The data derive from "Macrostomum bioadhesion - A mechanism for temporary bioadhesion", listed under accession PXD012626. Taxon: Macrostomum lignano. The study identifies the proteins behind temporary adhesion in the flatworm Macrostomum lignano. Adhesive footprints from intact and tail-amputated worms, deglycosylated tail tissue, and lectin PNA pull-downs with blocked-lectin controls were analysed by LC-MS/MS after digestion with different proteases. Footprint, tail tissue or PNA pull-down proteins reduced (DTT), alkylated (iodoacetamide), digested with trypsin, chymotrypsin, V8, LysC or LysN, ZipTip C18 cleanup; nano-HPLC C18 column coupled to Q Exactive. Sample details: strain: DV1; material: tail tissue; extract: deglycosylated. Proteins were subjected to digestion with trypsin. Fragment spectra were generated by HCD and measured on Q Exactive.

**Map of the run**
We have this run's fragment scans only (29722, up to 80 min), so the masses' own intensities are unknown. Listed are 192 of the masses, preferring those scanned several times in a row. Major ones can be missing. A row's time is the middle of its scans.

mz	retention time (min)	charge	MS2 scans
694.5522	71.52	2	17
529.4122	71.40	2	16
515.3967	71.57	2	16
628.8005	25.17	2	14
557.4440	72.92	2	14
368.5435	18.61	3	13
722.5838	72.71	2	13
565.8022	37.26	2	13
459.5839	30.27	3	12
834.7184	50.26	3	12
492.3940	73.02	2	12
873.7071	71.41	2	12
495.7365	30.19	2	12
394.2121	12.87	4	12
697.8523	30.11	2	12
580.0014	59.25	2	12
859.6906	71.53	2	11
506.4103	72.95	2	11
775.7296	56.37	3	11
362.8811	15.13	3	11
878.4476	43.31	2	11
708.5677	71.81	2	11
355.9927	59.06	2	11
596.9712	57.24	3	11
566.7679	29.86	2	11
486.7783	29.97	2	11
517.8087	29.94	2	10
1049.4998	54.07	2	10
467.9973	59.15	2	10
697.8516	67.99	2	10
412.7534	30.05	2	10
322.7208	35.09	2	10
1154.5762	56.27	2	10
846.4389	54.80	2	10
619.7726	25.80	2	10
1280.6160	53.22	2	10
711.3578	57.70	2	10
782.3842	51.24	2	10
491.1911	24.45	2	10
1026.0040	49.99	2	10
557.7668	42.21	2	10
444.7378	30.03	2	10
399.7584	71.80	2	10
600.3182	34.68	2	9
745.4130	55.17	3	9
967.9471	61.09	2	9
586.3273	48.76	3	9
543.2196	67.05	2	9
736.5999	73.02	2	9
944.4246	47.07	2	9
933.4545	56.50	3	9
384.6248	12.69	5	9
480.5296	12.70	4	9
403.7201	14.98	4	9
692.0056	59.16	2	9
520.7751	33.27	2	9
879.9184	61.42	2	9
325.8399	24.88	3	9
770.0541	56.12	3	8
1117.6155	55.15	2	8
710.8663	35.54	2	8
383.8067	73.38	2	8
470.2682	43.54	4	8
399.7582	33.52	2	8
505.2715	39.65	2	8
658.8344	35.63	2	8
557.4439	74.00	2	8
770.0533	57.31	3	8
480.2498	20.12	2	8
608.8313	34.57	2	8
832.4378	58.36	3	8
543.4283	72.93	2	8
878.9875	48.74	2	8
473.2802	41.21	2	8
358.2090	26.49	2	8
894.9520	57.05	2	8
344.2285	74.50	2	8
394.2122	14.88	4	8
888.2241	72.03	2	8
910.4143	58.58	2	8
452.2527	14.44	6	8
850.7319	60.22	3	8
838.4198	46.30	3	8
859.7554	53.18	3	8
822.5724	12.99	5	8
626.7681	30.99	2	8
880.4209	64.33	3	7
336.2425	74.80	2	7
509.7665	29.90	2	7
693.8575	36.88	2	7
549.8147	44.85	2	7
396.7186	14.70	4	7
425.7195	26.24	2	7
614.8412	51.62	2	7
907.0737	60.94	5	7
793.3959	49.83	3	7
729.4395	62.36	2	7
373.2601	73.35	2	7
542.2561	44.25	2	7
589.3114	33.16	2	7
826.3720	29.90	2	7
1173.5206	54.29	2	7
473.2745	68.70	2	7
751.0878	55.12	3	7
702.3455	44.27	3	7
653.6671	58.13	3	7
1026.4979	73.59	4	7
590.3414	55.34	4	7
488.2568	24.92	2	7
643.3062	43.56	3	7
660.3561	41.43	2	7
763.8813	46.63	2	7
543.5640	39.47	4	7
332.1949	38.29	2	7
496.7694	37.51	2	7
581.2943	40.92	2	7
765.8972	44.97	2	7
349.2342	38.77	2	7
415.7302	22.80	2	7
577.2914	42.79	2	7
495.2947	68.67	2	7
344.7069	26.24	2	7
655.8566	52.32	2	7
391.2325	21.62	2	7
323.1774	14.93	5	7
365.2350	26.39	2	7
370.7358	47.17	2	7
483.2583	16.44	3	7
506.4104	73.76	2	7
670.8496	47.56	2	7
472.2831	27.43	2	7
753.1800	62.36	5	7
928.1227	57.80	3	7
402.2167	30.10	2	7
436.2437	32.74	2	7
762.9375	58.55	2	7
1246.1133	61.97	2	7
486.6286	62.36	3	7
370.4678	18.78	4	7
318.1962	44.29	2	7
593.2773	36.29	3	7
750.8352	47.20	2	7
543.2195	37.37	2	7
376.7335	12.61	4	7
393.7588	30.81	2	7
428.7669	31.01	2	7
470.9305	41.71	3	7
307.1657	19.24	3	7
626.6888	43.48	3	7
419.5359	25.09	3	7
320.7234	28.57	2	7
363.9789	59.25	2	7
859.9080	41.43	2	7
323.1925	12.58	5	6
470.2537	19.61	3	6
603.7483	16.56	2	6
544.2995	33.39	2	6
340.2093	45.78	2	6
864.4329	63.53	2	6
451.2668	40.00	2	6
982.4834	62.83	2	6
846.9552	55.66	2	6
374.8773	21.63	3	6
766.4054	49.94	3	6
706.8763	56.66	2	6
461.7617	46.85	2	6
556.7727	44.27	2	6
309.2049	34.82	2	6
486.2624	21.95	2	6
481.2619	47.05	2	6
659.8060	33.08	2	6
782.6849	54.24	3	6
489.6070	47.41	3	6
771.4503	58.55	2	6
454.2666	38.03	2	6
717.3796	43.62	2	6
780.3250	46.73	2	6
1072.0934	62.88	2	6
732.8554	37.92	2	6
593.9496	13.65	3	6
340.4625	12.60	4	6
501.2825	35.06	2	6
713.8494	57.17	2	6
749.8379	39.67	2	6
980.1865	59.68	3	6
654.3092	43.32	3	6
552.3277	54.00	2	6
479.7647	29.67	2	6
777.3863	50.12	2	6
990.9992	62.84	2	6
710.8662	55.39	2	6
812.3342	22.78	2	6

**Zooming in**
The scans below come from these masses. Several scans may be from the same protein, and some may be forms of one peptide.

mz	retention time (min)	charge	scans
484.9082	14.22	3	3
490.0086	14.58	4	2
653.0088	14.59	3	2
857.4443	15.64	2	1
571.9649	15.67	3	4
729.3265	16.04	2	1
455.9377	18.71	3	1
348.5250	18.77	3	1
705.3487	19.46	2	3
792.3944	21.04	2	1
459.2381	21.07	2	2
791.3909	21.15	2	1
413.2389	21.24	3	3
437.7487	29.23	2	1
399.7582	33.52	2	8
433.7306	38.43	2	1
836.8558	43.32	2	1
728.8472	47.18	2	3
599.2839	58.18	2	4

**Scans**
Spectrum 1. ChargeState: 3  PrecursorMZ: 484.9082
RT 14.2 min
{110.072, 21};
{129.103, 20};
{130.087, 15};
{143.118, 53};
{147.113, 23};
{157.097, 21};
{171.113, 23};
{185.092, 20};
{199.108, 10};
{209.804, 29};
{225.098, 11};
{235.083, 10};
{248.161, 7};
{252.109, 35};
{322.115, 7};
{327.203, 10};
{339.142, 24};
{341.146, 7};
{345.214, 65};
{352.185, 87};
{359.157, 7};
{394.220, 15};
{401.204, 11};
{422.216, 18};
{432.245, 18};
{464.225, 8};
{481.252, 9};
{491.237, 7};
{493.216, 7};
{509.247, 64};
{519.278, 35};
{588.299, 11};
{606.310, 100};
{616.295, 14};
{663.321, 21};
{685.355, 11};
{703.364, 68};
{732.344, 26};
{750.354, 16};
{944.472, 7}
Matches: {"AVNHSPGSPSSSPTK": 0.99}
Peak identities:
{110.072, 21} <immonium H>;
{129.103, 20} <y(1)-H2O>;
{130.087, 15} <y(1)-NH3>;
{143.118, 53} <a(2)>;
{147.113, 23} <y(1)>;
{157.097, 21} <int SP-CO>;
{171.113, 23} <b(2)>;
{185.092, 20} <int SP>;
{199.108, 10} <int PT>;
{209.804, 29} <unassigned>;
{225.098, 11} <int HS>;
{235.083, 10} <unassigned>;
{248.161, 7} <y(2)>;
{252.109, 35} <int NH>;
{322.115, 7} <unassigned>;
{327.203, 10} <y(3)-H2O>;
{339.142, 24} <int NHS>;
{341.146, 7} <unassigned>;
{345.214, 65} <y(3)>;
{352.185, 87} <y(7)^2>;
{359.157, 7} <int SPSS>;
{394.220, 15} <a(4)>;
{401.204, 11} <unassigned>;
{422.216, 18} <b(4)>;
{432.245, 18} <y(4)>;
{464.225, 8} <y(10)-NH3^2>;
{481.252, 9} <a(5)>;
{491.237, 7} <b(5)-H2O>;
{493.216, 7} <unassigned>;
{509.247, 64} <b(5)>;
{519.278, 35} <y(5)>;
{588.299, 11} <unassigned>;
{606.310, 100} <unassigned>;
{616.295, 14} <unassigned>;
{663.321, 21} <b(7)>;
{685.355, 11} <y(7)-H2O>;
{703.364, 68} <y(7)>;
{732.344, 26} <b(8)-H2O>;
{750.354, 16} <b(8)>;
{944.472, 7} <y(10)>

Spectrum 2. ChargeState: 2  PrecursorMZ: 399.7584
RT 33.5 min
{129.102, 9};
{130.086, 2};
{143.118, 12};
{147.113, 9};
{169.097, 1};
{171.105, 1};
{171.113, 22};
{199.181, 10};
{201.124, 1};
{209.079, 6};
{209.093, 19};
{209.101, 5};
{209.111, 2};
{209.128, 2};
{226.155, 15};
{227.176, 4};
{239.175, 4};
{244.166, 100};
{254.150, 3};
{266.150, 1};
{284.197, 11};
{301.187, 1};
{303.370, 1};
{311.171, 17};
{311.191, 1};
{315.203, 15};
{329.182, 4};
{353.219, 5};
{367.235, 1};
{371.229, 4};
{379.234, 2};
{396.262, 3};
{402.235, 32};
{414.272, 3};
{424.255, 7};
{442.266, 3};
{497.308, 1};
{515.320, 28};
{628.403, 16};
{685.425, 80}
Matches: {"GLTLIGPK": 0.65, "GLLTIGPK": 0.35}
The peaks leave doubt about the order of one residue pair.
Peak identities (best match):
{129.102, 9} <y(1)-H2O>;
{130.086, 2} <y(1)-NH3>;
{143.118, 12} <a(2)>;
{147.113, 9} <y(1)>;
{169.097, 1} <unassigned>;
{171.105, 1} <unassigned>;
{171.113, 22} <b(2)>;
{199.181, 10} <unassigned>;
{201.124, 1} <unassigned>;
{209.079, 6} <unassigned>;
{209.093, 19} <unassigned>;
{209.101, 5} <unassigned>;
{209.111, 2} <unassigned>;
{209.128, 2} <unassigned>;
{226.155, 15} <y(2)-H2O>;
{227.176, 4} <unassigned>;
{239.175, 4} <unassigned>;
{244.166, 100} <y(2)>;
{254.150, 3} <b(3)-H2O>;
{266.150, 1} <unassigned>;
{284.197, 11} <int LIG>;
{301.187, 1} <y(3)>;
{303.370, 1} <unassigned>;
{311.171, 17} <unassigned>;
{311.191, 1} <unassigned>;
{315.203, 15} <unassigned>;
{329.182, 4} <unassigned>;
{353.219, 5} <unassigned>;
{367.235, 1} <b(4)-H2O>;
{371.229, 4} <unassigned>;
{379.234, 2} <unassigned>;
{396.262, 3} <y(4)-H2O>;
{402.235, 32} <unassigned>;
{414.272, 3} <y(4)>;
{424.255, 7} <unassigned>;
{442.266, 3} <unassigned>;
{497.308, 1} <unassigned>;
{515.320, 28} <unassigned>;
{628.403, 16} <y(6)>;
{685.425, 80} <unassigned>

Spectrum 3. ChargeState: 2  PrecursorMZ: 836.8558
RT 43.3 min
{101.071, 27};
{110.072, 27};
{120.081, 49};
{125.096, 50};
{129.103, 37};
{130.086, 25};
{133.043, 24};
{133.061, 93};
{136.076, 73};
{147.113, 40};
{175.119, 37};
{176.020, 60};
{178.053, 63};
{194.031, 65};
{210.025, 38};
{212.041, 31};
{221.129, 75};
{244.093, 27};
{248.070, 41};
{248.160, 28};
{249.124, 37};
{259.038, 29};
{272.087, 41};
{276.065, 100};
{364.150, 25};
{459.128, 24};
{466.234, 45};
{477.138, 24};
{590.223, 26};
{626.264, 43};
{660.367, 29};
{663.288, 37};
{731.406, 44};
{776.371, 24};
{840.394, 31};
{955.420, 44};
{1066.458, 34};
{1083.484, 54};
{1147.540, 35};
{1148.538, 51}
Matches: {"DC[+57.0215]SNIQDTLC[+57.0215]SMTK": 0.99}
Peak identities:
{101.071, 27} <immonium Q>;
{110.072, 27} <unassigned>;
{120.081, 49} <unassigned>;
{125.096, 50} <unassigned>;
{129.103, 37} <y(1)-H2O>;
{130.086, 25} <y(1)-NH3>;
{133.043, 24} <immonium C(cam)>;
{133.061, 93} <unassigned>;
{136.076, 73} <unassigned>;
{147.113, 40} <y(1)>;
{175.119, 37} <unassigned>;
{176.020, 60} <unassigned>;
{178.053, 63} <unassigned>;
{194.031, 65} <unassigned>;
{210.025, 38} <unassigned>;
{212.041, 31} <unassigned>;
{221.129, 75} <unassigned>;
{244.093, 27} <unassigned>;
{248.070, 41} <a(2)>;
{248.160, 28} <y(2)>;
{249.124, 37} <unassigned>;
{259.038, 29} <unassigned>;
{272.087, 41} <unassigned>;
{276.065, 100} <b(2)>;
{364.150, 25} <unassigned>;
{459.128, 24} <b(4)-H2O>;
{466.234, 45} <y(4)>;
{477.138, 24} <b(4)>;
{590.223, 26} <b(5)>;
{626.264, 43} <y(5)>;
{660.367, 29} <unassigned>;
{663.288, 37} <unassigned>;
{731.406, 44} <unassigned>;
{776.371, 24} <unassigned>;
{840.394, 31} <y(7)>;
{955.420, 44} <y(8)>;
{1066.458, 34} <y(9)-NH3>;
{1083.484, 54} <y(9)>;
{1147.540, 35} <unassigned>;
{1148.538, 51} <unassigned>

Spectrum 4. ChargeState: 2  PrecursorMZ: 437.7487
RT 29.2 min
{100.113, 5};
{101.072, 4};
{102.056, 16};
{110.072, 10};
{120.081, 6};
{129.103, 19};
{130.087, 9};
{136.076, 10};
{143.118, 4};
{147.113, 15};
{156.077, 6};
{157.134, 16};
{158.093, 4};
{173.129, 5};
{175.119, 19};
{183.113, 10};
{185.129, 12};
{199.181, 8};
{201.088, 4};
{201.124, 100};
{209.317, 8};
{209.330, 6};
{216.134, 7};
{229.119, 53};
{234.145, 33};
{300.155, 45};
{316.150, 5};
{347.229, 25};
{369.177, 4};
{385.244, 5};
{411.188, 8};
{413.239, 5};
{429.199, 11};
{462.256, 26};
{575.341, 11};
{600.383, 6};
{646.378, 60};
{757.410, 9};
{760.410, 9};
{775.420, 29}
Matches: {"VEAIDLSK": 0.99}
Peak identities:
{100.113, 5} <unassigned>;
{101.072, 4} <unassigned>;
{102.056, 16} <immonium E>;
{110.072, 10} <unassigned>;
{120.081, 6} <unassigned>;
{129.103, 19} <y(1)-H2O>;
{130.087, 9} <y(1)-NH3>;
{136.076, 10} <unassigned>;
{143.118, 4} <unassigned>;
{147.113, 15} <y(1)>;
{156.077, 6} <unassigned>;
{157.134, 16} <int AI-CO>;
{158.093, 4} <unassigned>;
{173.129, 5} <unassigned>;
{175.119, 19} <unassigned>;
{183.113, 10} <unassigned>;
{185.129, 12} <int AI>;
{199.181, 8} <unassigned>;
{201.088, 4} <int EA>;
{201.124, 100} <a(2)>;
{209.317, 8} <unassigned>;
{209.330, 6} <unassigned>;
{216.134, 7} <y(2)-H2O>;
{229.119, 53} <b(2)>;
{234.145, 33} <y(2)>;
{300.155, 45} <b(3)>;
{316.150, 5} <int DLS>;
{347.229, 25} <y(3)>;
{369.177, 4} <unassigned>;
{385.244, 5} <a(4)>;
{411.188, 8} <unassigned>;
{413.239, 5} <b(4)>;
{429.199, 11} <int EAID>;
{462.256, 26} <y(4)>;
{575.341, 11} <y(5)>;
{600.383, 6} <unassigned>;
{646.378, 60} <y(6)>;
{757.410, 9} <y(7)-H2O>;
{760.410, 9} <unassigned>;
{775.420, 29} <y(7)>

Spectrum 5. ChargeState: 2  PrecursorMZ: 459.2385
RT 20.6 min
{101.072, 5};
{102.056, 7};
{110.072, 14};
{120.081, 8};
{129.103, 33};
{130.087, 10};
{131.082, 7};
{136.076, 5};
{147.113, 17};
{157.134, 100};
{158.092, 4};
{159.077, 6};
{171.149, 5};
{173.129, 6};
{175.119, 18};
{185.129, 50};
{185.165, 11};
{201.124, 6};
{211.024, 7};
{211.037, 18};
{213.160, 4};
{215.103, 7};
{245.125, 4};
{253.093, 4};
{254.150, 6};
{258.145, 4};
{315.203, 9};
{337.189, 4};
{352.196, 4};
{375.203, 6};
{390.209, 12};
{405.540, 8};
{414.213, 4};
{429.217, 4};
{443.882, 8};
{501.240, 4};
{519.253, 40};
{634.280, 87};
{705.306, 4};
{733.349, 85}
Matches: {"ALVDEQSR": 0.99}
Peak identities:
{101.072, 5} <immonium Q>;
{102.056, 7} <immonium E>;
{110.072, 14} <unassigned>;
{120.081, 8} <unassigned>;
{129.103, 33} <unassigned>;
{130.087, 10} <unassigned>;
{131.082, 7} <unassigned>;
{136.076, 5} <unassigned>;
{147.113, 17} <unassigned>;
{157.134, 100} <a(2)>;
{158.092, 4} <y(1)-NH3>;
{159.077, 6} <unassigned>;
{171.149, 5} <unassigned>;
{173.129, 6} <unassigned>;
{175.119, 18} <y(1)>;
{185.129, 50} <b(2)>;
{185.165, 11} <int LV-CO>;
{201.124, 6} <unassigned>;
{211.024, 7} <unassigned>;
{211.037, 18} <unassigned>;
{213.160, 4} <int LV>;
{215.103, 7} <int VD>;
{245.125, 4} <y(2)-NH3>;
{253.093, 4} <unassigned>;
{254.150, 6} <unassigned>;
{258.145, 4} <unassigned>;
{315.203, 9} <unassigned>;
{337.189, 4} <unassigned>;
{352.196, 4} <unassigned>;
{375.203, 6} <unassigned>;
{390.209, 12} <y(3)>;
{405.540, 8} <unassigned>;
{414.213, 4} <unassigned>;
{429.217, 4} <unassigned>;
{443.882, 8} <unassigned>;
{501.240, 4} <y(4)-H2O>;
{519.253, 40} <y(4)>;
{634.280, 87} <y(5)>;
{705.306, 4} <unassigned>;
{733.349, 85} <y(6)>

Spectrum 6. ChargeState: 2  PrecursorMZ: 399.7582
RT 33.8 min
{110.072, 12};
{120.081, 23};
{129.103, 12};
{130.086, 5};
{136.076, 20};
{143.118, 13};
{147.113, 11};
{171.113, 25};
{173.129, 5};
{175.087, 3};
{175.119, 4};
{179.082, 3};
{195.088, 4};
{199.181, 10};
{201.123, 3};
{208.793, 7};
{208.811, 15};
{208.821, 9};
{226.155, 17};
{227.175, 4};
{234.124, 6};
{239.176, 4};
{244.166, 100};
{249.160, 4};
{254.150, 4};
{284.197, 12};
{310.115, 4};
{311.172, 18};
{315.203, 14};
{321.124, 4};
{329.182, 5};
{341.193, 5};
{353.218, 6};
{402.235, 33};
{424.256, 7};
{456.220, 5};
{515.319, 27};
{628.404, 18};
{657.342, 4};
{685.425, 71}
Matches: {"GLTLIGPK": 0.85}
Peak identities:
{110.072, 12} <unassigned>;
{120.081, 23} <unassigned>;
{129.103, 12} <y(1)-H2O>;
{130.086, 5} <y(1)-NH3>;
{136.076, 20} <unassigned>;
{143.118, 13} <a(2)>;
{147.113, 11} <y(1)>;
{171.113, 25} <b(2)>;
{173.129, 5} <unassigned>;
{175.087, 3} <unassigned>;
{175.119, 4} <unassigned>;
{179.082, 3} <unassigned>;
{195.088, 4} <unassigned>;
{199.181, 10} <unassigned>;
{201.123, 3} <unassigned>;
{208.793, 7} <unassigned>;
{208.811, 15} <unassigned>;
{208.821, 9} <unassigned>;
{226.155, 17} <y(2)-H2O>;
{227.175, 4} <unassigned>;
{234.124, 6} <unassigned>;
{239.176, 4} <unassigned>;
{244.166, 100} <y(2)>;
{249.160, 4} <unassigned>;
{254.150, 4} <b(3)-H2O>;
{284.197, 12} <int LIG>;
{310.115, 4} <unassigned>;
{311.172, 18} <unassigned>;
{315.203, 14} <unassigned>;
{321.124, 4} <unassigned>;
{329.182, 5} <unassigned>;
{341.193, 5} <unassigned>;
{353.218, 6} <unassigned>;
{402.235, 33} <unassigned>;
{424.256, 7} <unassigned>;
{456.220, 5} <unassigned>;
{515.319, 27} <unassigned>;
{628.404, 18} <y(6)>;
{657.342, 4} <unassigned>;
{685.425, 71} <unassigned>

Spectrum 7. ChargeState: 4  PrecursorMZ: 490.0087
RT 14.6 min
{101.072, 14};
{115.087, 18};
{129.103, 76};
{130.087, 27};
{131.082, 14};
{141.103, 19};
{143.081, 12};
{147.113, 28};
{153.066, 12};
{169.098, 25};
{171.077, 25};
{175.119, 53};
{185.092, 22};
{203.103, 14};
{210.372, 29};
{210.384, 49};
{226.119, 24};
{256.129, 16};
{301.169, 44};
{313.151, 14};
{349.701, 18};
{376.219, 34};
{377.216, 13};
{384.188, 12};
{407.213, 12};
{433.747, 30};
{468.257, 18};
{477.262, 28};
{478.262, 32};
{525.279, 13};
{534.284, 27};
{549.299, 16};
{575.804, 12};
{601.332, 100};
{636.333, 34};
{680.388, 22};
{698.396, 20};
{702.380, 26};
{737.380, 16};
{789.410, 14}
Matches: {"SRKPAASPASNTSTPQSAAK": 0.90}
Peak identities:
{101.072, 14} <immonium Q>;
{115.087, 18} <int AA-CO>;
{129.103, 76} <y(1)-H2O>;
{130.087, 27} <y(1)-NH3>;
{131.082, 14} <unassigned>;
{141.103, 19} <int PA-CO>;
{143.081, 12} <int AA>;
{147.113, 28} <y(1)>;
{153.066, 12} <unassigned>;
{169.098, 25} <int PA>;
{171.077, 25} <unassigned>;
{175.119, 53} <unassigned>;
{185.092, 22} <int SP>;
{203.103, 14} <unassigned>;
{210.372, 29} <unassigned>;
{210.384, 49} <unassigned>;
{226.119, 24} <int PQ>;
{256.129, 16} <int ASP>;
{301.169, 44} <y(6)^2>;
{313.151, 14} <int PQS>;
{349.701, 18} <b(7)^2>;
{376.219, 34} <y(4)>;
{377.216, 13} <unassigned>;
{384.188, 12} <int PQSA>;
{407.213, 12} <unassigned>;
{433.747, 30} <b(9)^2>;
{468.257, 18} <b(10)-H2O^2>;
{477.262, 28} <b(10)^2>;
{478.262, 32} <unassigned>;
{525.279, 13} <b(11)-H2O^2>;
{534.284, 27} <b(11)^2>;
{549.299, 16} <unassigned>;
{575.804, 12} <b(12)-H2O^2>;
{601.332, 100} <y(6)>;
{636.333, 34} <unassigned>;
{680.388, 22} <b(7)-H2O>;
{698.396, 20} <b(7)>;
{702.380, 26} <y(7)>;
{737.380, 16} <unassigned>;
{789.410, 14} <y(8)>
Looks chimeric with: KKPATTTAQSTTTSATTTR, 4+, precursor 489.01. Ions: 175.119 is y(1) | 377.216 is y(3) | 478.262 is y(4) | 549.299 is y(5) | 636.333 is y(6) | 737.380 is y(7)

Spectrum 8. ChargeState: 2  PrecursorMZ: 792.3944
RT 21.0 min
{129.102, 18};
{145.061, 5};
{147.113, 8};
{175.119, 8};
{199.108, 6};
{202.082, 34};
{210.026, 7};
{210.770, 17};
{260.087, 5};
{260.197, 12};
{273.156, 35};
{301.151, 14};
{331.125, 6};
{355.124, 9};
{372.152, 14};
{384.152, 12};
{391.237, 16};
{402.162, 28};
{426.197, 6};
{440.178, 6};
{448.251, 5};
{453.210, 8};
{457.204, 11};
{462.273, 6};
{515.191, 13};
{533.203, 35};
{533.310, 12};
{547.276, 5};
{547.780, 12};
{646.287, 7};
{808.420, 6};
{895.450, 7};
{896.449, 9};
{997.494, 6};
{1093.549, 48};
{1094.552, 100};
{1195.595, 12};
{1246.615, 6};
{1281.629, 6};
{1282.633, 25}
Matches: {"SGGVSTPTSSTTATATR at M+2": 0.99}
Peak identities:
{129.102, 18} <unassigned>;
{145.061, 5} <b(2)>;
{147.113, 8} <unassigned>;
{175.119, 8} <y(1)>;
{199.108, 6} <unassigned>;
{202.082, 34} <b(3)>;
{210.026, 7} <unassigned>;
{210.770, 17} <unassigned>;
{260.087, 5} <unassigned>;
{260.197, 12} <unassigned>;
{273.156, 35} <a(4)>;
{301.151, 14} <b(4)>;
{331.125, 6} <unassigned>;
{355.124, 9} <unassigned>;
{372.152, 14} <unassigned>;
{384.152, 12} <unassigned>;
{391.237, 16} <unassigned>;
{402.162, 28} <unassigned>;
{426.197, 6} <unassigned>;
{440.178, 6} <unassigned>;
{448.251, 5} <y(4)>;
{453.210, 8} <unassigned>;
{457.204, 11} <unassigned>;
{462.273, 6} <unassigned>;
{515.191, 13} <unassigned>;
{533.203, 35} <unassigned>;
{533.310, 12} <unassigned>;
{547.276, 5} <y(11)^2>;
{547.780, 12} <y(11)^2 isotope>;
{646.287, 7} <unassigned>;
{808.420, 6} <y(8)>;
{895.450, 7} <y(9)>;
{896.449, 9} <y(9) isotope>;
{997.494, 6} <unassigned>;
{1093.549, 48} <y(11)>;
{1094.552, 100} <y(11) isotope>;
{1195.595, 12} <unassigned>;
{1246.615, 6} <unassigned>;
{1281.629, 6} <y(13)>;
{1282.633, 25} <y(13) isotope>

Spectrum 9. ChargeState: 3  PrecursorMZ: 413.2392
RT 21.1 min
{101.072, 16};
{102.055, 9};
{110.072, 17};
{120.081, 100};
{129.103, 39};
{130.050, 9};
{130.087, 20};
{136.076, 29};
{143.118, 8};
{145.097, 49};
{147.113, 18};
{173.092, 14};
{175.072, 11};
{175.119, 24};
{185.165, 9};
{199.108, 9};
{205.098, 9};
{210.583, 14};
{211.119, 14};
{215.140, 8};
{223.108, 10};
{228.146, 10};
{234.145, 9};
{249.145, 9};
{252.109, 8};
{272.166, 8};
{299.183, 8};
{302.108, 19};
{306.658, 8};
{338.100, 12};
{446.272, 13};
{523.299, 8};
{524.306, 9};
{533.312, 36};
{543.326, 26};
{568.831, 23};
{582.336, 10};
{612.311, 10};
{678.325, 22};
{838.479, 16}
Matches: {"TAARPPTPTVAR": 0.99}
Peak identities:
{101.072, 16} <unassigned>;
{102.055, 9} <unassigned>;
{110.072, 17} <unassigned>;
{120.081, 100} <unassigned>;
{129.103, 39} <unassigned>;
{130.050, 9} <unassigned>;
{130.087, 20} <unassigned>;
{136.076, 29} <unassigned>;
{143.118, 8} <unassigned>;
{145.097, 49} <a(2)>;
{147.113, 18} <unassigned>;
{173.092, 14} <b(2)>;
{175.072, 11} <unassigned>;
{175.119, 24} <y(1)>;
{185.165, 9} <unassigned>;
{199.108, 9} <unassigned>;
{205.098, 9} <unassigned>;
{210.583, 14} <unassigned>;
{211.119, 14} <unassigned>;
{215.140, 8} <unassigned>;
{223.108, 10} <unassigned>;
{228.146, 10} <y(2)-H2O>;
{234.145, 9} <unassigned>;
{249.145, 9} <b(5)^2>;
{252.109, 8} <unassigned>;
{272.166, 8} <y(5)^2>;
{299.183, 8} <int AAR>;
{302.108, 19} <unassigned>;
{306.658, 8} <unassigned>;
{338.100, 12} <unassigned>;
{446.272, 13} <y(4)>;
{523.299, 8} <b(11)-H2O^2>;
{524.306, 9} <y(10)-H2O^2>;
{533.312, 36} <y(10)^2>;
{543.326, 26} <y(5)>;
{568.831, 23} <y(11)^2>;
{582.336, 10} <unassigned>;
{612.311, 10} <unassigned>;
{678.325, 22} <unassigned>;
{838.479, 16} <y(8)>

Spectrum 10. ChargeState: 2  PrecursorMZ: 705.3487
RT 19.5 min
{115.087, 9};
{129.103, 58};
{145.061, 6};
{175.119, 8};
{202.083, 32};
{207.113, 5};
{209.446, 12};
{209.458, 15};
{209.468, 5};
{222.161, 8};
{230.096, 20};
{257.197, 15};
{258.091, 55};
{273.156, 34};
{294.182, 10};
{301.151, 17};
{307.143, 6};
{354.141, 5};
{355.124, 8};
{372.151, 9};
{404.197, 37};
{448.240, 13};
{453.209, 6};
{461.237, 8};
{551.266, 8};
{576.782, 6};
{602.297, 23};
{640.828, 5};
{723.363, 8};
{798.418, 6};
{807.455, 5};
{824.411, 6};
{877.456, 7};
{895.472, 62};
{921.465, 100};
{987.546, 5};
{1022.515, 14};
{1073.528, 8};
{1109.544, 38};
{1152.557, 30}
Matches: {"SGGVSTPTSSTTATR": 0.99}
Peak identities:
{115.087, 9} <unassigned>;
{129.103, 58} <unassigned>;
{145.061, 6} <b(2)>;
{175.119, 8} <y(1)>;
{202.083, 32} <b(3)>;
{207.113, 5} <unassigned>;
{209.446, 12} <unassigned>;
{209.458, 15} <unassigned>;
{209.468, 5} <unassigned>;
{222.161, 8} <unassigned>;
{230.096, 20} <unassigned>;
{257.197, 15} <unassigned>;
{258.091, 55} <unassigned>;
{273.156, 34} <a(4)>;
{294.182, 10} <unassigned>;
{301.151, 17} <b(4)>;
{307.143, 6} <unassigned>;
{354.141, 5} <unassigned>;
{355.124, 8} <unassigned>;
{372.151, 9} <unassigned>;
{404.197, 37} <y(8)-NH3^2>;
{448.240, 13} <unassigned>;
{453.209, 6} <unassigned>;
{461.237, 8} <y(9)^2>;
{551.266, 8} <unassigned>;
{576.782, 6} <unassigned>;
{602.297, 23} <unassigned>;
{640.828, 5} <unassigned>;
{723.363, 8} <y(7)>;
{798.418, 6} <unassigned>;
{807.455, 5} <unassigned>;
{824.411, 6} <y(8)>;
{877.456, 7} <unassigned>;
{895.472, 62} <unassigned>;
{921.465, 100} <y(9)>;
{987.546, 5} <unassigned>;
{1022.515, 14} <y(10)>;
{1073.528, 8} <unassigned>;
{1109.544, 38} <y(11)>;
{1152.557, 30} <unassigned>
Looks chimeric with: KKPC[+57.0215]PPVPTPC[+57.0215]K, 2+, precursor 704.88. Ions: 257.197 is b(2) | 307.143 is y(2) | 602.297 is y(5) | 798.418 is y(7) | 807.455 is b(7) | 895.472 is y(8) | 1152.557 is y(10)

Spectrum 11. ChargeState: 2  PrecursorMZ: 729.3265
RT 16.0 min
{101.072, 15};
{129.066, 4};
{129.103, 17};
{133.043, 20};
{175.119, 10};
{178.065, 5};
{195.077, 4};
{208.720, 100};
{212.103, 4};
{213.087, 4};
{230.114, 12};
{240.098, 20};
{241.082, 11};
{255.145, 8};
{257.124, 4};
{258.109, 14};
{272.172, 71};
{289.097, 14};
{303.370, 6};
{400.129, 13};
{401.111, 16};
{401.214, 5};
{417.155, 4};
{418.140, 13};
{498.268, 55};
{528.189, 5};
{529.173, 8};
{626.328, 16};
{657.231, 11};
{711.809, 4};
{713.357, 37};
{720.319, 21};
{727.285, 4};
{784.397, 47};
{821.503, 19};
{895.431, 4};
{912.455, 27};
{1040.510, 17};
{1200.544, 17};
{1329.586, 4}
Matches: {"QEC[+57.0215]QQASQPEPR": 0.99}
Peak identities:
{101.072, 15} <a(1)>;
{129.066, 4} <unassigned>;
{129.103, 17} <unassigned>;
{133.043, 20} <immonium C(cam)>;
{175.119, 10} <y(1)>;
{178.065, 5} <unassigned>;
{195.077, 4} <unassigned>;
{208.720, 100} <unassigned>;
{212.103, 4} <unassigned>;
{213.087, 4} <unassigned>;
{230.114, 12} <a(2)>;
{240.098, 20} <b(2)-H2O>;
{241.082, 11} <b(2)-NH3>;
{255.145, 8} <y(2)-NH3>;
{257.124, 4} <int QQ>;
{258.109, 14} <b(2)>;
{272.172, 71} <y(2)>;
{289.097, 14} <int C[+57.0215]Q>;
{303.370, 6} <unassigned>;
{400.129, 13} <b(3)-H2O>;
{401.111, 16} <b(3)-NH3>;
{401.214, 5} <y(3)>;
{417.155, 4} <int C[+57.0215]QQ>;
{418.140, 13} <b(3)>;
{498.268, 55} <y(4)>;
{528.189, 5} <b(4)-H2O>;
{529.173, 8} <b(4)-NH3>;
{626.328, 16} <y(5)>;
{657.231, 11} <b(5)-NH3>;
{711.809, 4} <unassigned>;
{713.357, 37} <y(6)>;
{720.319, 21} <precursor-H2O^2>;
{727.285, 4} <b(6)-H2O>;
{784.397, 47} <y(7)>;
{821.503, 19} <unassigned>;
{895.431, 4} <y(8)-NH3>;
{912.455, 27} <y(8)>;
{1040.510, 17} <y(9)>;
{1200.544, 17} <y(10)>;
{1329.586, 4} <y(11)>

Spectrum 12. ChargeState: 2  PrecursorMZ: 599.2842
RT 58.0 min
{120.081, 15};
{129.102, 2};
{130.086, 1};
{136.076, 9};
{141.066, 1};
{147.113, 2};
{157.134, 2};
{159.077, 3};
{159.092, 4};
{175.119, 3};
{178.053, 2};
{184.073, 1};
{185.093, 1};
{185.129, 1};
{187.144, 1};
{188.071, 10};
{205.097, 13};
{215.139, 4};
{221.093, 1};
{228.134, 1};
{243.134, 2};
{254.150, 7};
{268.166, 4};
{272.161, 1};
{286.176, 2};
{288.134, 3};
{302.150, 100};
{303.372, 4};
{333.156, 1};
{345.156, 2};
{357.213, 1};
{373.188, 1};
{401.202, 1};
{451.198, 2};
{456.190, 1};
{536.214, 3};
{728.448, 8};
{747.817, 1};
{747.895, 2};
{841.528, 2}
Matches: none found

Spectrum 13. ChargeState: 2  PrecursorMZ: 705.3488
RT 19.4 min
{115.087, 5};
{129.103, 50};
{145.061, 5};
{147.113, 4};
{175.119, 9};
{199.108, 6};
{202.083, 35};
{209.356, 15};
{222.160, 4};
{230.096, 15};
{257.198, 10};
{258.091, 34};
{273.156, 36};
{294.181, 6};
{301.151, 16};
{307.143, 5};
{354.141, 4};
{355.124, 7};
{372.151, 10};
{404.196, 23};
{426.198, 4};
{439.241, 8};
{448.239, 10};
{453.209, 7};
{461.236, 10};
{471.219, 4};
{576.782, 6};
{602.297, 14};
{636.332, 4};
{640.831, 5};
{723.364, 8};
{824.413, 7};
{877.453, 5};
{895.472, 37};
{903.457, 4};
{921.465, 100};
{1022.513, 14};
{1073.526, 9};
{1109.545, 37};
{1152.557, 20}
Same precursor as scan 10 and at about the same time. Shared peaks include that scan's b(4), y(1), y(7), y(8), y(9), y(9)^2, y(10) and y(11).
Matches: {"SGGVSTPTSSTTATR": 0.99}
Peak identities:
{115.087, 5} <unassigned>;
{129.103, 50} <unassigned>;
{145.061, 5} <b(2)>;
{147.113, 4} <unassigned>;
{175.119, 9} <y(1)>;
{199.108, 6} <int TP>;
{202.083, 35} <b(3)>;
{209.356, 15} <unassigned>;
{222.160, 4} <unassigned>;
{230.096, 15} <unassigned>;
{257.198, 10} <unassigned>;
{258.091, 34} <unassigned>;
{273.156, 36} <a(4)>;
{294.181, 6} <unassigned>;
{301.151, 16} <b(4)>;
{307.143, 5} <unassigned>;
{354.141, 4} <unassigned>;
{355.124, 7} <unassigned>;
{372.151, 10} <unassigned>;
{404.196, 23} <y(8)-NH3^2>;
{426.198, 4} <unassigned>;
{439.241, 8} <unassigned>;
{448.239, 10} <unassigned>;
{453.209, 7} <unassigned>;
{461.236, 10} <y(9)^2>;
{471.219, 4} <b(6)-H2O>;
{576.782, 6} <unassigned>;
{602.297, 14} <unassigned>;
{636.332, 4} <y(6)>;
{640.831, 5} <unassigned>;
{723.364, 8} <y(7)>;
{824.413, 7} <y(8)>;
{877.453, 5} <unassigned>;
{895.472, 37} <unassigned>;
{903.457, 4} <y(9)-H2O>;
{921.465, 100} <y(9)>;
{1022.513, 14} <y(10)>;
{1073.526, 9} <unassigned>;
{1109.545, 37} <y(11)>;
{1152.557, 20} <unassigned>

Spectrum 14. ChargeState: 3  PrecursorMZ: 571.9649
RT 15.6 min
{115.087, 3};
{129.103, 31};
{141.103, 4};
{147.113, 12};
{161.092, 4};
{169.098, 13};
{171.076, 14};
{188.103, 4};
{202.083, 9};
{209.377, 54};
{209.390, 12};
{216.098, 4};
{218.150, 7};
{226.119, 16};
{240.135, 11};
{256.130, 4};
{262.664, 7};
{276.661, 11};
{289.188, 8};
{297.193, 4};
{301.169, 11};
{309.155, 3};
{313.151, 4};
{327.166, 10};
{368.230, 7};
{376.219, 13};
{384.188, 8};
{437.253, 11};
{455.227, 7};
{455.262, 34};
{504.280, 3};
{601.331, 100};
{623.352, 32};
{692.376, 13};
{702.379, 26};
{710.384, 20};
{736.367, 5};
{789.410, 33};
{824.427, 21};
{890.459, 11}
Against scan 7, this peptide measures about 243.13 Da lighter. Shared peaks include that scan's y(1), y(4), y(6), y(6)^2, y(7) and y(8). Shifted by that mass: scan 7's b(7) to 455.262 (b(5) here).
Matches: {"KPAASPASNTSTPQSAAK": 0.99}
Peak identities:
{115.087, 3} <unassigned>;
{129.103, 31} <y(1)-H2O>;
{141.103, 4} <int PA-CO>;
{147.113, 12} <y(1)>;
{161.092, 4} <unassigned>;
{169.098, 13} <int PA>;
{171.076, 14} <unassigned>;
{188.103, 4} <int NT-CO>;
{202.083, 9} <int SN>;
{209.377, 54} <unassigned>;
{209.390, 12} <unassigned>;
{216.098, 4} <int NT>;
{218.150, 7} <y(2)>;
{226.119, 16} <int PQ>;
{240.135, 11} <int PAA>;
{256.130, 4} <int ASP>;
{262.664, 7} <unassigned>;
{276.661, 11} <b(6)^2>;
{289.188, 8} <y(3)>;
{297.193, 4} <b(3)>;
{301.169, 11} <y(6)^2>;
{309.155, 3} <int TPQ-H2O>;
{313.151, 4} <int PQS>;
{327.166, 10} <int TPQ>;
{368.230, 7} <b(4)>;
{376.219, 13} <y(4)>;
{384.188, 8} <int PQSA>;
{437.253, 11} <b(5)-H2O>;
{455.227, 7} <int PQSAA>;
{455.262, 34} <b(5)>;
{504.280, 3} <y(5)>;
{601.331, 100} <y(6)>;
{623.352, 32} <b(7)>;
{692.376, 13} <b(8)-H2O>;
{702.379, 26} <y(7)>;
{710.384, 20} <b(8)>;
{736.367, 5} <unassigned>;
{789.410, 33} <y(8)>;
{824.427, 21} <b(9)>;
{890.459, 11} <y(9)>

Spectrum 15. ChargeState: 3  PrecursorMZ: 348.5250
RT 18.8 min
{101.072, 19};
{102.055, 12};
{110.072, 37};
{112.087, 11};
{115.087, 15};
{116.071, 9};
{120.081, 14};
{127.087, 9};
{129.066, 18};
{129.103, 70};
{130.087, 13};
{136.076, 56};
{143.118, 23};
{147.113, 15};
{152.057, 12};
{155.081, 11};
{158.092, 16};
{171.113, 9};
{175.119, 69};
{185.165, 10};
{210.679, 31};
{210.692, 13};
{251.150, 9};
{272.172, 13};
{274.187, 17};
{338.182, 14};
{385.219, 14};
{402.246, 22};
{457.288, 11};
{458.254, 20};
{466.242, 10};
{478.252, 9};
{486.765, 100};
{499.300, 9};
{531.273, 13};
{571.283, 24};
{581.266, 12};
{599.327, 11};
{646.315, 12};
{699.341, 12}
Matches: {"AGLREDQVR": 0.99}
Peak identities:
{101.072, 19} <a(2)>;
{102.055, 12} <immonium E>;
{110.072, 37} <unassigned>;
{112.087, 11} <immonium R-NH3>;
{115.087, 15} <unassigned>;
{116.071, 9} <unassigned>;
{120.081, 14} <unassigned>;
{127.087, 9} <unassigned>;
{129.066, 18} <b(2)>;
{129.103, 70} <unassigned>;
{130.087, 13} <unassigned>;
{136.076, 56} <unassigned>;
{143.118, 23} <unassigned>;
{147.113, 15} <unassigned>;
{152.057, 12} <unassigned>;
{155.081, 11} <unassigned>;
{158.092, 16} <y(1)-NH3>;
{171.113, 9} <unassigned>;
{175.119, 69} <y(1)>;
{185.165, 10} <unassigned>;
{210.679, 31} <unassigned>;
{210.692, 13} <unassigned>;
{251.150, 9} <unassigned>;
{272.172, 13} <unassigned>;
{274.187, 17} <y(2)>;
{338.182, 14} <unassigned>;
{385.219, 14} <y(3)-NH3>;
{402.246, 22} <y(3)>;
{457.288, 11} <unassigned>;
{458.254, 20} <y(7)^2>;
{466.242, 10} <unassigned>;
{478.252, 9} <y(8)-NH3^2>;
{486.765, 100} <y(8)^2>;
{499.300, 9} <unassigned>;
{531.273, 13} <unassigned>;
{571.283, 24} <unassigned>;
{581.266, 12} <unassigned>;
{599.327, 11} <unassigned>;
{646.315, 12} <y(5)>;
{699.341, 12} <unassigned>

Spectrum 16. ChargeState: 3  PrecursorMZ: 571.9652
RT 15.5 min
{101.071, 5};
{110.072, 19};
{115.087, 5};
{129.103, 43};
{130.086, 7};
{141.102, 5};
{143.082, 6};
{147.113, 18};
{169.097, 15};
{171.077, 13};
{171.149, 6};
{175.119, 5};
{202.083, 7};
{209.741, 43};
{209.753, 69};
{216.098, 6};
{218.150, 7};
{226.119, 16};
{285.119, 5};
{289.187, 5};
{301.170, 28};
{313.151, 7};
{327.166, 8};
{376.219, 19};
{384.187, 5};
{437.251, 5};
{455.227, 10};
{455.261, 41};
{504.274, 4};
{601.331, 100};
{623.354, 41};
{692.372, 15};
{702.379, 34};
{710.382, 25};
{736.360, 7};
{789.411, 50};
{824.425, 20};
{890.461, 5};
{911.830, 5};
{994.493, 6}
Same precursor as scan 14 and at about the same time. Shared peaks include scan 14's y(3), y(4), y(5), y(6), y(6)^2, y(7), y(8) and y(9).
Matches: {"KPAASPASNTSTPQSAAK": 0.99}
Peak identities:
{101.071, 5} <immonium Q>;
{110.072, 19} <unassigned>;
{115.087, 5} <int AA-CO>;
{129.103, 43} <y(1)-H2O>;
{130.086, 7} <y(1)-NH3>;
{141.102, 5} <int PA-CO>;
{143.082, 6} <int AA>;
{147.113, 18} <y(1)>;
{169.097, 15} <int PA>;
{171.077, 13} <unassigned>;
{171.149, 6} <unassigned>;
{175.119, 5} <unassigned>;
{202.083, 7} <int SN>;
{209.741, 43} <unassigned>;
{209.753, 69} <unassigned>;
{216.098, 6} <int NT>;
{218.150, 7} <y(2)>;
{226.119, 16} <int PQ>;
{285.119, 5} <unassigned>;
{289.187, 5} <y(3)>;
{301.170, 28} <y(6)^2>;
{313.151, 7} <int PQS>;
{327.166, 8} <int TPQ>;
{376.219, 19} <y(4)>;
{384.187, 5} <int PQSA>;
{437.251, 5} <b(5)-H2O>;
{455.227, 10} <int PQSAA>;
{455.261, 41} <b(5)>;
{504.274, 4} <y(5)>;
{601.331, 100} <y(6)>;
{623.354, 41} <b(7)>;
{692.372, 15} <b(8)-H2O>;
{702.379, 34} <y(7)>;
{710.382, 25} <b(8)>;
{736.360, 7} <y(16)-NH3^2>;
{789.411, 50} <y(8)>;
{824.425, 20} <b(9)>;
{890.461, 5} <y(9)>;
{911.830, 5} <unassigned>;
{994.493, 6} <b(11)-H2O>

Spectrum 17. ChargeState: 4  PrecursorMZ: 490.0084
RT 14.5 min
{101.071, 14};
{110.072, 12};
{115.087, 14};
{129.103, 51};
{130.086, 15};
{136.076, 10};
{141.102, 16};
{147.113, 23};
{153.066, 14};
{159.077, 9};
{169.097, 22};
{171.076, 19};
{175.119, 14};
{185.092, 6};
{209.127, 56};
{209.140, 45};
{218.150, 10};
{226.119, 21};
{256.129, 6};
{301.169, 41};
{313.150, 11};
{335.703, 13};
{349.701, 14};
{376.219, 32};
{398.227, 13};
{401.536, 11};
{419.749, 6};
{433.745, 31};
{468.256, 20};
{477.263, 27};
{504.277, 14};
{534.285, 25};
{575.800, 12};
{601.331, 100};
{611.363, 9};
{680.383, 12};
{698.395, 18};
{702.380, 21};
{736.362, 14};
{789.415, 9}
The same precursor as scan 7 and at about the same time. The peaks in common include that scan's b(10)^2, b(11)^2, y(1), y(4), y(6), y(6)^2, y(7) and y(8).
Matches: {"SRKPAASPASNTSTPQSAAK": 0.99}
Peak identities:
{101.071, 14} <immonium Q>;
{110.072, 12} <unassigned>;
{115.087, 14} <unassigned>;
{129.103, 51} <y(1)-H2O>;
{130.086, 15} <y(1)-NH3>;
{136.076, 10} <unassigned>;
{141.102, 16} <int PA-CO>;
{147.113, 23} <y(1)>;
{153.066, 14} <unassigned>;
{159.077, 9} <int AS>;
{169.097, 22} <int PA>;
{171.076, 19} <unassigned>;
{175.119, 14} <unassigned>;
{185.092, 6} <int SP>;
{209.127, 56} <unassigned>;
{209.140, 45} <unassigned>;
{218.150, 10} <y(2)>;
{226.119, 21} <int PQ>;
{256.129, 6} <int ASP>;
{301.169, 41} <y(6)^2>;
{313.150, 11} <int PQS>;
{335.703, 13} <unassigned>;
{349.701, 14} <b(7)^2>;
{376.219, 32} <y(4)>;
{398.227, 13} <b(8)^2>;
{401.536, 11} <unassigned>;
{419.749, 6} <unassigned>;
{433.745, 31} <b(9)^2>;
{468.256, 20} <b(10)-H2O^2>;
{477.263, 27} <b(10)^2>;
{504.277, 14} <y(5)>;
{534.285, 25} <b(11)^2>;
{575.800, 12} <b(12)-H2O^2>;
{601.331, 100} <y(6)>;
{611.363, 9} <b(6)>;
{680.383, 12} <b(7)-H2O>;
{698.395, 18} <b(7)>;
{702.380, 21} <y(7)>;
{736.362, 14} <y(16)-NH3^2>;
{789.415, 9} <y(8)>

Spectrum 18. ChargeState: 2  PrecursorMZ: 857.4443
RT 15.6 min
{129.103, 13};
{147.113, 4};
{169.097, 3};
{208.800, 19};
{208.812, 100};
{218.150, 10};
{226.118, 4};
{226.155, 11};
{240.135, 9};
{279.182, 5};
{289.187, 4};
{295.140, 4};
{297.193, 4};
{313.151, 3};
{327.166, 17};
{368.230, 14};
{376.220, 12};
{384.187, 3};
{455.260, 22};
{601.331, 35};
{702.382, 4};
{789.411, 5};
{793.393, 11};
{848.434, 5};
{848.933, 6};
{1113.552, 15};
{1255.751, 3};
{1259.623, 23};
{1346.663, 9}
The same neutral mass as scan 16, at another charge and at about the same time. The peaks in common include scan 16's b(5), y(1), y(2), y(3), y(4), y(6), y(7) and y(8).
Matches: {"KPAASPASNTSTPQSAAK": 0.99}
Peak identities:
{129.103, 13} <y(1)-H2O>;
{147.113, 4} <y(1)>;
{169.097, 3} <int PA>;
{208.800, 19} <unassigned>;
{208.812, 100} <unassigned>;
{218.150, 10} <y(2)>;
{226.118, 4} <int PQ>;
{226.155, 11} <b(2)>;
{240.135, 9} <int PAA>;
{279.182, 5} <b(3)-H2O>;
{289.187, 4} <y(3)>;
{295.140, 4} <int PQS-H2O>;
{297.193, 4} <b(3)>;
{313.151, 3} <int PQS>;
{327.166, 17} <int TPQ>;
{368.230, 14} <b(4)>;
{376.220, 12} <y(4)>;
{384.187, 3} <int PQSA>;
{455.260, 22} <b(5)>;
{601.331, 35} <y(6)>;
{702.382, 4} <y(7)>;
{789.411, 5} <y(8)>;
{793.393, 11} <y(17)^2>;
{848.434, 5} <precursor-H2O^2>;
{848.933, 6} <precursor-NH3^2>;
{1113.552, 15} <b(12)>;
{1255.751, 3} <unassigned>;
{1259.623, 23} <y(13)>;
{1346.663, 9} <y(14)>

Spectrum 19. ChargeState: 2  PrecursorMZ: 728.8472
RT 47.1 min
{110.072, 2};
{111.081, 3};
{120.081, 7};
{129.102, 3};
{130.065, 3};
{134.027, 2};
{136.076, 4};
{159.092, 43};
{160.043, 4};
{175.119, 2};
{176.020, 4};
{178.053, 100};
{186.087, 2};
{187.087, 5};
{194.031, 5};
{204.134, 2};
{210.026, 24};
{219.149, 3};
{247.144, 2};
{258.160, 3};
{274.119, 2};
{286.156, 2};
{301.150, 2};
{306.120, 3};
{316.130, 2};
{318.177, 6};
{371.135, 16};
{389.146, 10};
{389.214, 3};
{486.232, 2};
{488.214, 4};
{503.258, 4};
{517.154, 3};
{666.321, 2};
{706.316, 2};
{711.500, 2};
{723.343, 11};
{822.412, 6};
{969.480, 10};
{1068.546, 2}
Matches: {"EINMHDLTAQER": 0.35}
Peak identities:
{110.072, 2} <immonium H>;
{111.081, 3} <unassigned>;
{120.081, 7} <unassigned>;
{129.102, 3} <unassigned>;
{130.065, 3} <unassigned>;
{134.027, 2} <unassigned>;
{136.076, 4} <unassigned>;
{159.092, 43} <unassigned>;
{160.043, 4} <unassigned>;
{175.119, 2} <y(1)>;
{176.020, 4} <unassigned>;
{178.053, 100} <unassigned>;
{186.087, 2} <unassigned>;
{187.087, 5} <unassigned>;
{194.031, 5} <unassigned>;
{204.134, 2} <unassigned>;
{210.026, 24} <unassigned>;
{219.149, 3} <unassigned>;
{247.144, 2} <unassigned>;
{258.160, 3} <unassigned>;
{274.119, 2} <unassigned>;
{286.156, 2} <y(2)-H2O>;
{301.150, 2} <unassigned>;
{306.120, 3} <unassigned>;
{316.130, 2} <unassigned>;
{318.177, 6} <unassigned>;
{371.135, 16} <unassigned>;
{389.146, 10} <unassigned>;
{389.214, 3} <unassigned>;
{486.232, 2} <y(4)-NH3>;
{488.214, 4} <b(4)>;
{503.258, 4} <y(4)>;
{517.154, 3} <unassigned>;
{666.321, 2} <unassigned>;
{706.316, 2} <unassigned>;
{711.500, 2} <unassigned>;
{723.343, 11} <unassigned>;
{822.412, 6} <unassigned>;
{969.480, 10} <y(8)>;
{1068.546, 2} <unassigned>

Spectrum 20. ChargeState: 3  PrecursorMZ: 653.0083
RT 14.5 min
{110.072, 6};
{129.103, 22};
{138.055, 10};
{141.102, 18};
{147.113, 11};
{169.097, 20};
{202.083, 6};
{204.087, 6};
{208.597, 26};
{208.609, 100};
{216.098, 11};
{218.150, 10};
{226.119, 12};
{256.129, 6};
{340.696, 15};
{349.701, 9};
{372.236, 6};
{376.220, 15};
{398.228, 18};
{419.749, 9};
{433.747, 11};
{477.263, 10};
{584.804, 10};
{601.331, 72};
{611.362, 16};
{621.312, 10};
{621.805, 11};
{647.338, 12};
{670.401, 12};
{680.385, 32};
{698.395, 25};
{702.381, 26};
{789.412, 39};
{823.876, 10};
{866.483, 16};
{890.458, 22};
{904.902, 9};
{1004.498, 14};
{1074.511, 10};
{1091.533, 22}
The same neutral mass as scan 17, at another charge and at about the same time. The peaks in common include that scan's b(9)^2, b(10)^2, y(1), y(2), y(4), y(6), y(7) and y(8).
Matches: {"SRKPAASPASNTSTPQSAAK": 0.99}
Peak identities:
{110.072, 6} <unassigned>;
{129.103, 22} <y(1)-H2O>;
{138.055, 10} <unassigned>;
{141.102, 18} <int PA-CO>;
{147.113, 11} <y(1)>;
{169.097, 20} <int PA>;
{202.083, 6} <int SN>;
{204.087, 6} <unassigned>;
{208.597, 26} <unassigned>;
{208.609, 100} <unassigned>;
{216.098, 11} <int NT>;
{218.150, 10} <y(2)>;
{226.119, 12} <int PQ>;
{256.129, 6} <int ASP>;
{340.696, 15} <b(7)-H2O^2>;
{349.701, 9} <b(7)^2>;
{372.236, 6} <b(3)>;
{376.220, 15} <y(4)>;
{398.228, 18} <b(8)^2>;
{419.749, 9} <unassigned>;
{433.747, 11} <b(9)^2>;
{477.263, 10} <b(10)^2>;
{584.804, 10} <b(12)^2>;
{601.331, 72} <y(6)>;
{611.362, 16} <b(6)>;
{621.312, 10} <y(13)-H2O^2>;
{621.805, 11} <y(13)-NH3^2>;
{647.338, 12} <precursor-NH3^3>;
{670.401, 12} <a(7)>;
{680.385, 32} <b(7)-H2O>;
{698.395, 25} <b(7)>;
{702.381, 26} <y(7)>;
{789.412, 39} <y(8)>;
{823.876, 10} <unassigned>;
{866.483, 16} <b(9)>;
{890.458, 22} <y(9)>;
{904.902, 9} <unassigned>;
{1004.498, 14} <y(10)>;
{1074.511, 10} <y(11)-NH3>;
{1091.533, 22} <y(11)>

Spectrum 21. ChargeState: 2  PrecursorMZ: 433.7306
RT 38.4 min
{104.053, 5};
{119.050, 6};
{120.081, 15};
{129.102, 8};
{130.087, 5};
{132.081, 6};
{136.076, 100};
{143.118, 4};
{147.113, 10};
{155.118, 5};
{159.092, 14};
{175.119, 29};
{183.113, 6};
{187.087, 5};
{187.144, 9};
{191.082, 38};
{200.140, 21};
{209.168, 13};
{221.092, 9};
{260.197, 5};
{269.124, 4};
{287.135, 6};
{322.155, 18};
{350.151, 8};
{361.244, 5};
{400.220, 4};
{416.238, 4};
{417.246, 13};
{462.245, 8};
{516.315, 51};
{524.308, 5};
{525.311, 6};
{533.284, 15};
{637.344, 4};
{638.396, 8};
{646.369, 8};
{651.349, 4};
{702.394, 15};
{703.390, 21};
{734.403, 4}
Matches: {"YGLAWTR": 0.99}
Peak identities:
{104.053, 5} <unassigned>;
{119.050, 6} <unassigned>;
{120.081, 15} <unassigned>;
{129.102, 8} <unassigned>;
{130.087, 5} <unassigned>;
{132.081, 6} <unassigned>;
{136.076, 100} <immonium Y>;
{143.118, 4} <unassigned>;
{147.113, 10} <unassigned>;
{155.118, 5} <unassigned>;
{159.092, 14} <immonium W>;
{175.119, 29} <y(1)>;
{183.113, 6} <unassigned>;
{187.087, 5} <unassigned>;
{187.144, 9} <unassigned>;
{191.082, 38} <unassigned>;
{200.140, 21} <unassigned>;
{209.168, 13} <unassigned>;
{221.092, 9} <b(2)>;
{260.197, 5} <unassigned>;
{269.124, 4} <unassigned>;
{287.135, 6} <unassigned>;
{322.155, 18} <unassigned>;
{350.151, 8} <unassigned>;
{361.244, 5} <unassigned>;
{400.220, 4} <unassigned>;
{416.238, 4} <unassigned>;
{417.246, 13} <unassigned>;
{462.245, 8} <y(3)>;
{516.315, 51} <unassigned>;
{524.308, 5} <unassigned>;
{525.311, 6} <unassigned>;
{533.284, 15} <y(4)>;
{637.344, 4} <unassigned>;
{638.396, 8} <unassigned>;
{646.369, 8} <y(5)>;
{651.349, 4} <unassigned>;
{702.394, 15} <unassigned>;
{703.390, 21} <y(6)>;
{734.403, 4} <unassigned>

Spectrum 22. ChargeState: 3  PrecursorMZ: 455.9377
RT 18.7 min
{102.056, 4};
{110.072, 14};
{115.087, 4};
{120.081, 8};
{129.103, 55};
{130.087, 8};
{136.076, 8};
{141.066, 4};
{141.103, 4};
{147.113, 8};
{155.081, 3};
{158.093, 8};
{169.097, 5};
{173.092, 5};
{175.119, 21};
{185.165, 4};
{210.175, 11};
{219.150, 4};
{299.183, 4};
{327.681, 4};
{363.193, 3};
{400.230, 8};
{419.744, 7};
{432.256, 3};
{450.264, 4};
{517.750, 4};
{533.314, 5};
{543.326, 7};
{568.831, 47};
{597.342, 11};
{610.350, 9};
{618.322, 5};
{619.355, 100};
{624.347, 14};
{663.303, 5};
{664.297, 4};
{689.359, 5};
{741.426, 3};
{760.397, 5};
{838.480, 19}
Relative to scan 9, the neutral mass is about 128.10 Da heavier. The peaks in common include scan 9's y(1), y(5), y(8), y(10)^2 and y(11)^2.
Matches: {"KTAARPPTPTVAR": 0.99}
Peak identities:
{102.056, 4} <unassigned>;
{110.072, 14} <unassigned>;
{115.087, 4} <unassigned>;
{120.081, 8} <unassigned>;
{129.103, 55} <unassigned>;
{130.087, 8} <unassigned>;
{136.076, 8} <unassigned>;
{141.066, 4} <unassigned>;
{141.103, 4} <unassigned>;
{147.113, 8} <unassigned>;
{155.081, 3} <int TA-H2O>;
{158.093, 8} <y(1)-NH3>;
{169.097, 5} <unassigned>;
{173.092, 5} <int TA>;
{175.119, 21} <y(1)>;
{185.165, 4} <unassigned>;
{210.175, 11} <unassigned>;
{219.150, 4} <unassigned>;
{299.183, 4} <int AAR>;
{327.681, 4} <unassigned>;
{363.193, 3} <unassigned>;
{400.230, 8} <int TAAR>;
{419.744, 7} <y(8)^2>;
{432.256, 3} <unassigned>;
{450.264, 4} <precursor-NH3^3>;
{517.750, 4} <unassigned>;
{533.314, 5} <y(10)^2>;
{543.326, 7} <y(5)>;
{568.831, 47} <y(11)^2>;
{597.342, 11} <unassigned>;
{610.350, 9} <y(12)-H2O^2>;
{618.322, 5} <unassigned>;
{619.355, 100} <y(12)^2>;
{624.347, 14} <unassigned>;
{663.303, 5} <unassigned>;
{664.297, 4} <unassigned>;
{689.359, 5} <unassigned>;
{741.426, 3} <y(7)>;
{760.397, 5} <unassigned>;
{838.480, 19} <y(8)>

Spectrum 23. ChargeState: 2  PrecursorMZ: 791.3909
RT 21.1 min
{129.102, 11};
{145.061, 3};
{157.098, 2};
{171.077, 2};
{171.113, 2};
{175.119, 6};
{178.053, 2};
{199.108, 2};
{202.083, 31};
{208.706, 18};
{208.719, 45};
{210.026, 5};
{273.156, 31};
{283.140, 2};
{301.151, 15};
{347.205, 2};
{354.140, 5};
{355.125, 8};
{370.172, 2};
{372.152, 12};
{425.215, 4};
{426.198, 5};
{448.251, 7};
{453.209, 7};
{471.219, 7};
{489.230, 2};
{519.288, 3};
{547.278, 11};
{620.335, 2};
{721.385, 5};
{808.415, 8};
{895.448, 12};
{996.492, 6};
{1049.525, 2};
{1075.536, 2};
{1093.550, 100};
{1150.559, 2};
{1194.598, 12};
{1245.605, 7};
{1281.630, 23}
Matches: {"SGGVSTPTSSTTATATR": 0.99}
Peak identities:
{129.102, 11} <int GV-CO>;
{145.061, 3} <b(2)>;
{157.098, 2} <int GV>;
{171.077, 2} <unassigned>;
{171.113, 2} <int TP-CO>;
{175.119, 6} <y(1)>;
{178.053, 2} <unassigned>;
{199.108, 2} <int TP>;
{202.083, 31} <b(3)>;
{208.706, 18} <unassigned>;
{208.719, 45} <unassigned>;
{210.026, 5} <unassigned>;
{273.156, 31} <a(4)>;
{283.140, 2} <b(4)-H2O>;
{301.151, 15} <b(4)>;
{347.205, 2} <y(3)>;
{354.140, 5} <unassigned>;
{355.125, 8} <unassigned>;
{370.172, 2} <b(5)-H2O>;
{372.152, 12} <unassigned>;
{425.215, 4} <unassigned>;
{426.198, 5} <unassigned>;
{448.251, 7} <y(4)>;
{453.209, 7} <unassigned>;
{471.219, 7} <b(6)-H2O>;
{489.230, 2} <b(6)>;
{519.288, 3} <y(5)>;
{547.278, 11} <y(11)^2>;
{620.335, 2} <y(6)>;
{721.385, 5} <y(7)>;
{808.415, 8} <y(8)>;
{895.448, 12} <y(9)>;
{996.492, 6} <y(10)>;
{1049.525, 2} <unassigned>;
{1075.536, 2} <y(11)-H2O>;
{1093.550, 100} <y(11)>;
{1150.559, 2} <unassigned>;
{1194.598, 12} <y(12)>;
{1245.605, 7} <unassigned>;
{1281.630, 23} <y(13)>

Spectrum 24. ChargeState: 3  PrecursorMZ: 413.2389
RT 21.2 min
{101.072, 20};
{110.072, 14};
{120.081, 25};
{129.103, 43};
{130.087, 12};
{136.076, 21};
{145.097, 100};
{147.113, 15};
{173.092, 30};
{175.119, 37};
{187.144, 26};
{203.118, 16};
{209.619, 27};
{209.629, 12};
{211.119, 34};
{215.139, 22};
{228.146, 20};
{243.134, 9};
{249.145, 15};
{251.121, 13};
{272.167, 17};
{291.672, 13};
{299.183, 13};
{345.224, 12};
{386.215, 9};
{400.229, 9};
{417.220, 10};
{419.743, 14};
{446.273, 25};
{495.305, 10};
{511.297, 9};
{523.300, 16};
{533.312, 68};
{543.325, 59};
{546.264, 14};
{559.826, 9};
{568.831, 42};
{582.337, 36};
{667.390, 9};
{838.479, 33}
The same precursor as scan 9 and at about the same time. The peaks in common include that scan's b(5)^2, y(1), y(4), y(5), y(5)^2, y(8), y(10)^2 and y(11)^2.
Matches: {"TAARPPTPTVAR": 0.99}
Peak identities:
{101.072, 20} <unassigned>;
{110.072, 14} <unassigned>;
{120.081, 25} <unassigned>;
{129.103, 43} <unassigned>;
{130.087, 12} <unassigned>;
{136.076, 21} <unassigned>;
{145.097, 100} <a(2)>;
{147.113, 15} <unassigned>;
{173.092, 30} <b(2)>;
{175.119, 37} <y(1)>;
{187.144, 26} <unassigned>;
{203.118, 16} <unassigned>;
{209.619, 27} <unassigned>;
{209.629, 12} <unassigned>;
{211.119, 34} <unassigned>;
{215.139, 22} <unassigned>;
{228.146, 20} <y(2)-H2O>;
{243.134, 9} <unassigned>;
{249.145, 15} <b(5)^2>;
{251.121, 13} <unassigned>;
{272.167, 17} <y(5)^2>;
{291.672, 13} <unassigned>;
{299.183, 13} <int AAR>;
{345.224, 12} <y(3)>;
{386.215, 9} <unassigned>;
{400.229, 9} <b(4)>;
{417.220, 10} <unassigned>;
{419.743, 14} <y(8)^2>;
{446.273, 25} <y(4)>;
{495.305, 10} <unassigned>;
{511.297, 9} <unassigned>;
{523.300, 16} <unassigned>;
{533.312, 68} <y(10)^2>;
{543.325, 59} <y(5)>;
{546.264, 14} <unassigned>;
{559.826, 9} <y(11)-H2O^2>;
{568.831, 42} <y(11)^2>;
{582.337, 36} <unassigned>;
{667.390, 9} <unassigned>;
{838.479, 33} <y(8)>

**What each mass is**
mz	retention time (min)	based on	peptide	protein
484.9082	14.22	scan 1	AVNHSPGSPSSSPTK	Uncharacterized protein (A0A267DRE4)
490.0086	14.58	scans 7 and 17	SRKPAASPASNTSTPQSAAK	Uncharacterized protein (A0A267DRE4)
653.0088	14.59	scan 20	SRKPAASPASNTSTPQSAAK	Uncharacterized protein (A0A267DRE4)
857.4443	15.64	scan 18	KPAASPASNTSTPQSAAK	Uncharacterized protein (A0A267DRE4)
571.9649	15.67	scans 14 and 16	KPAASPASNTSTPQSAAK	Uncharacterized protein (A0A267DRE4)
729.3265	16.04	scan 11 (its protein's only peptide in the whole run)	QEC[+57.0215]QQASQPEPR	C2H2-type domain-containing protein (A0A267EA98) (rests on one peptide)
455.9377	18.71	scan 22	KTAARPPTPTVAR	Uncharacterized protein (A0A267DRE4)
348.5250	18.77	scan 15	AGLREDQVR	phosphoethanolamine N-methyltransferase (A0A267FYY4)
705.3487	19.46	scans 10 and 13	SGGVSTPTSSTTATR	Uncharacterized protein (A0A267DRE4)
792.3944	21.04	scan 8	SGGVSTPTSSTTATATR at M+2	a variant or close relative of Uncharacterized protein (A0A267DRE4)
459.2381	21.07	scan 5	ALVDEQSR	phosphoethanolamine N-methyltransferase (A0A267FYY4)
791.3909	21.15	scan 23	SGGVSTPTSSTTATATR	a variant or close relative of Uncharacterized protein (A0A267DRE4)
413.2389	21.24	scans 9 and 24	TAARPPTPTVAR	Uncharacterized protein (A0A267DRE4)
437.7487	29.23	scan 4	VEAIDLSK	phosphoethanolamine N-methyltransferase (A0A267FYY4)
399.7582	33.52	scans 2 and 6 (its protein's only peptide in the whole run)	GLTLIGPK	mitogen-activated protein kinase kinase (A0A1I8J156) (rests on one peptide)
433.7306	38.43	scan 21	YGLAWTR	Uncharacterized protein (A0A267DRE4)
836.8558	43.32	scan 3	DC[+57.0215]SNIQDTLC[+57.0215]SMTK	Glutaredoxin-2, mitochondrial (A0A1I8HKS4)
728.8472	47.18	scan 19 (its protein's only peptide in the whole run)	EINMHDLTAQER (only a guess)	non-specific serine/threonine protein kinase (A0A1I8H9B5), if the peptide is right (rests on one peptide)
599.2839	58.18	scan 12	unknown	-

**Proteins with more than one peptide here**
- Scans 1, 7, 8, 9, 10, 13, 14, 16, 17, 18, 20, 21, 22, 23 and 24: 8 peptides of Uncharacterized protein (BOX15_Mlig029912g2, A0A267DRE4) or of its close relatives.
- Scans 4, 5 and 15: 3 peptides of phosphoethanolamine N-methyltransferase (BOX15_Mlig025765g3, A0A267FYY4). These scans cover residues 81-88, 105-113 and 218-225 of its 272 residues.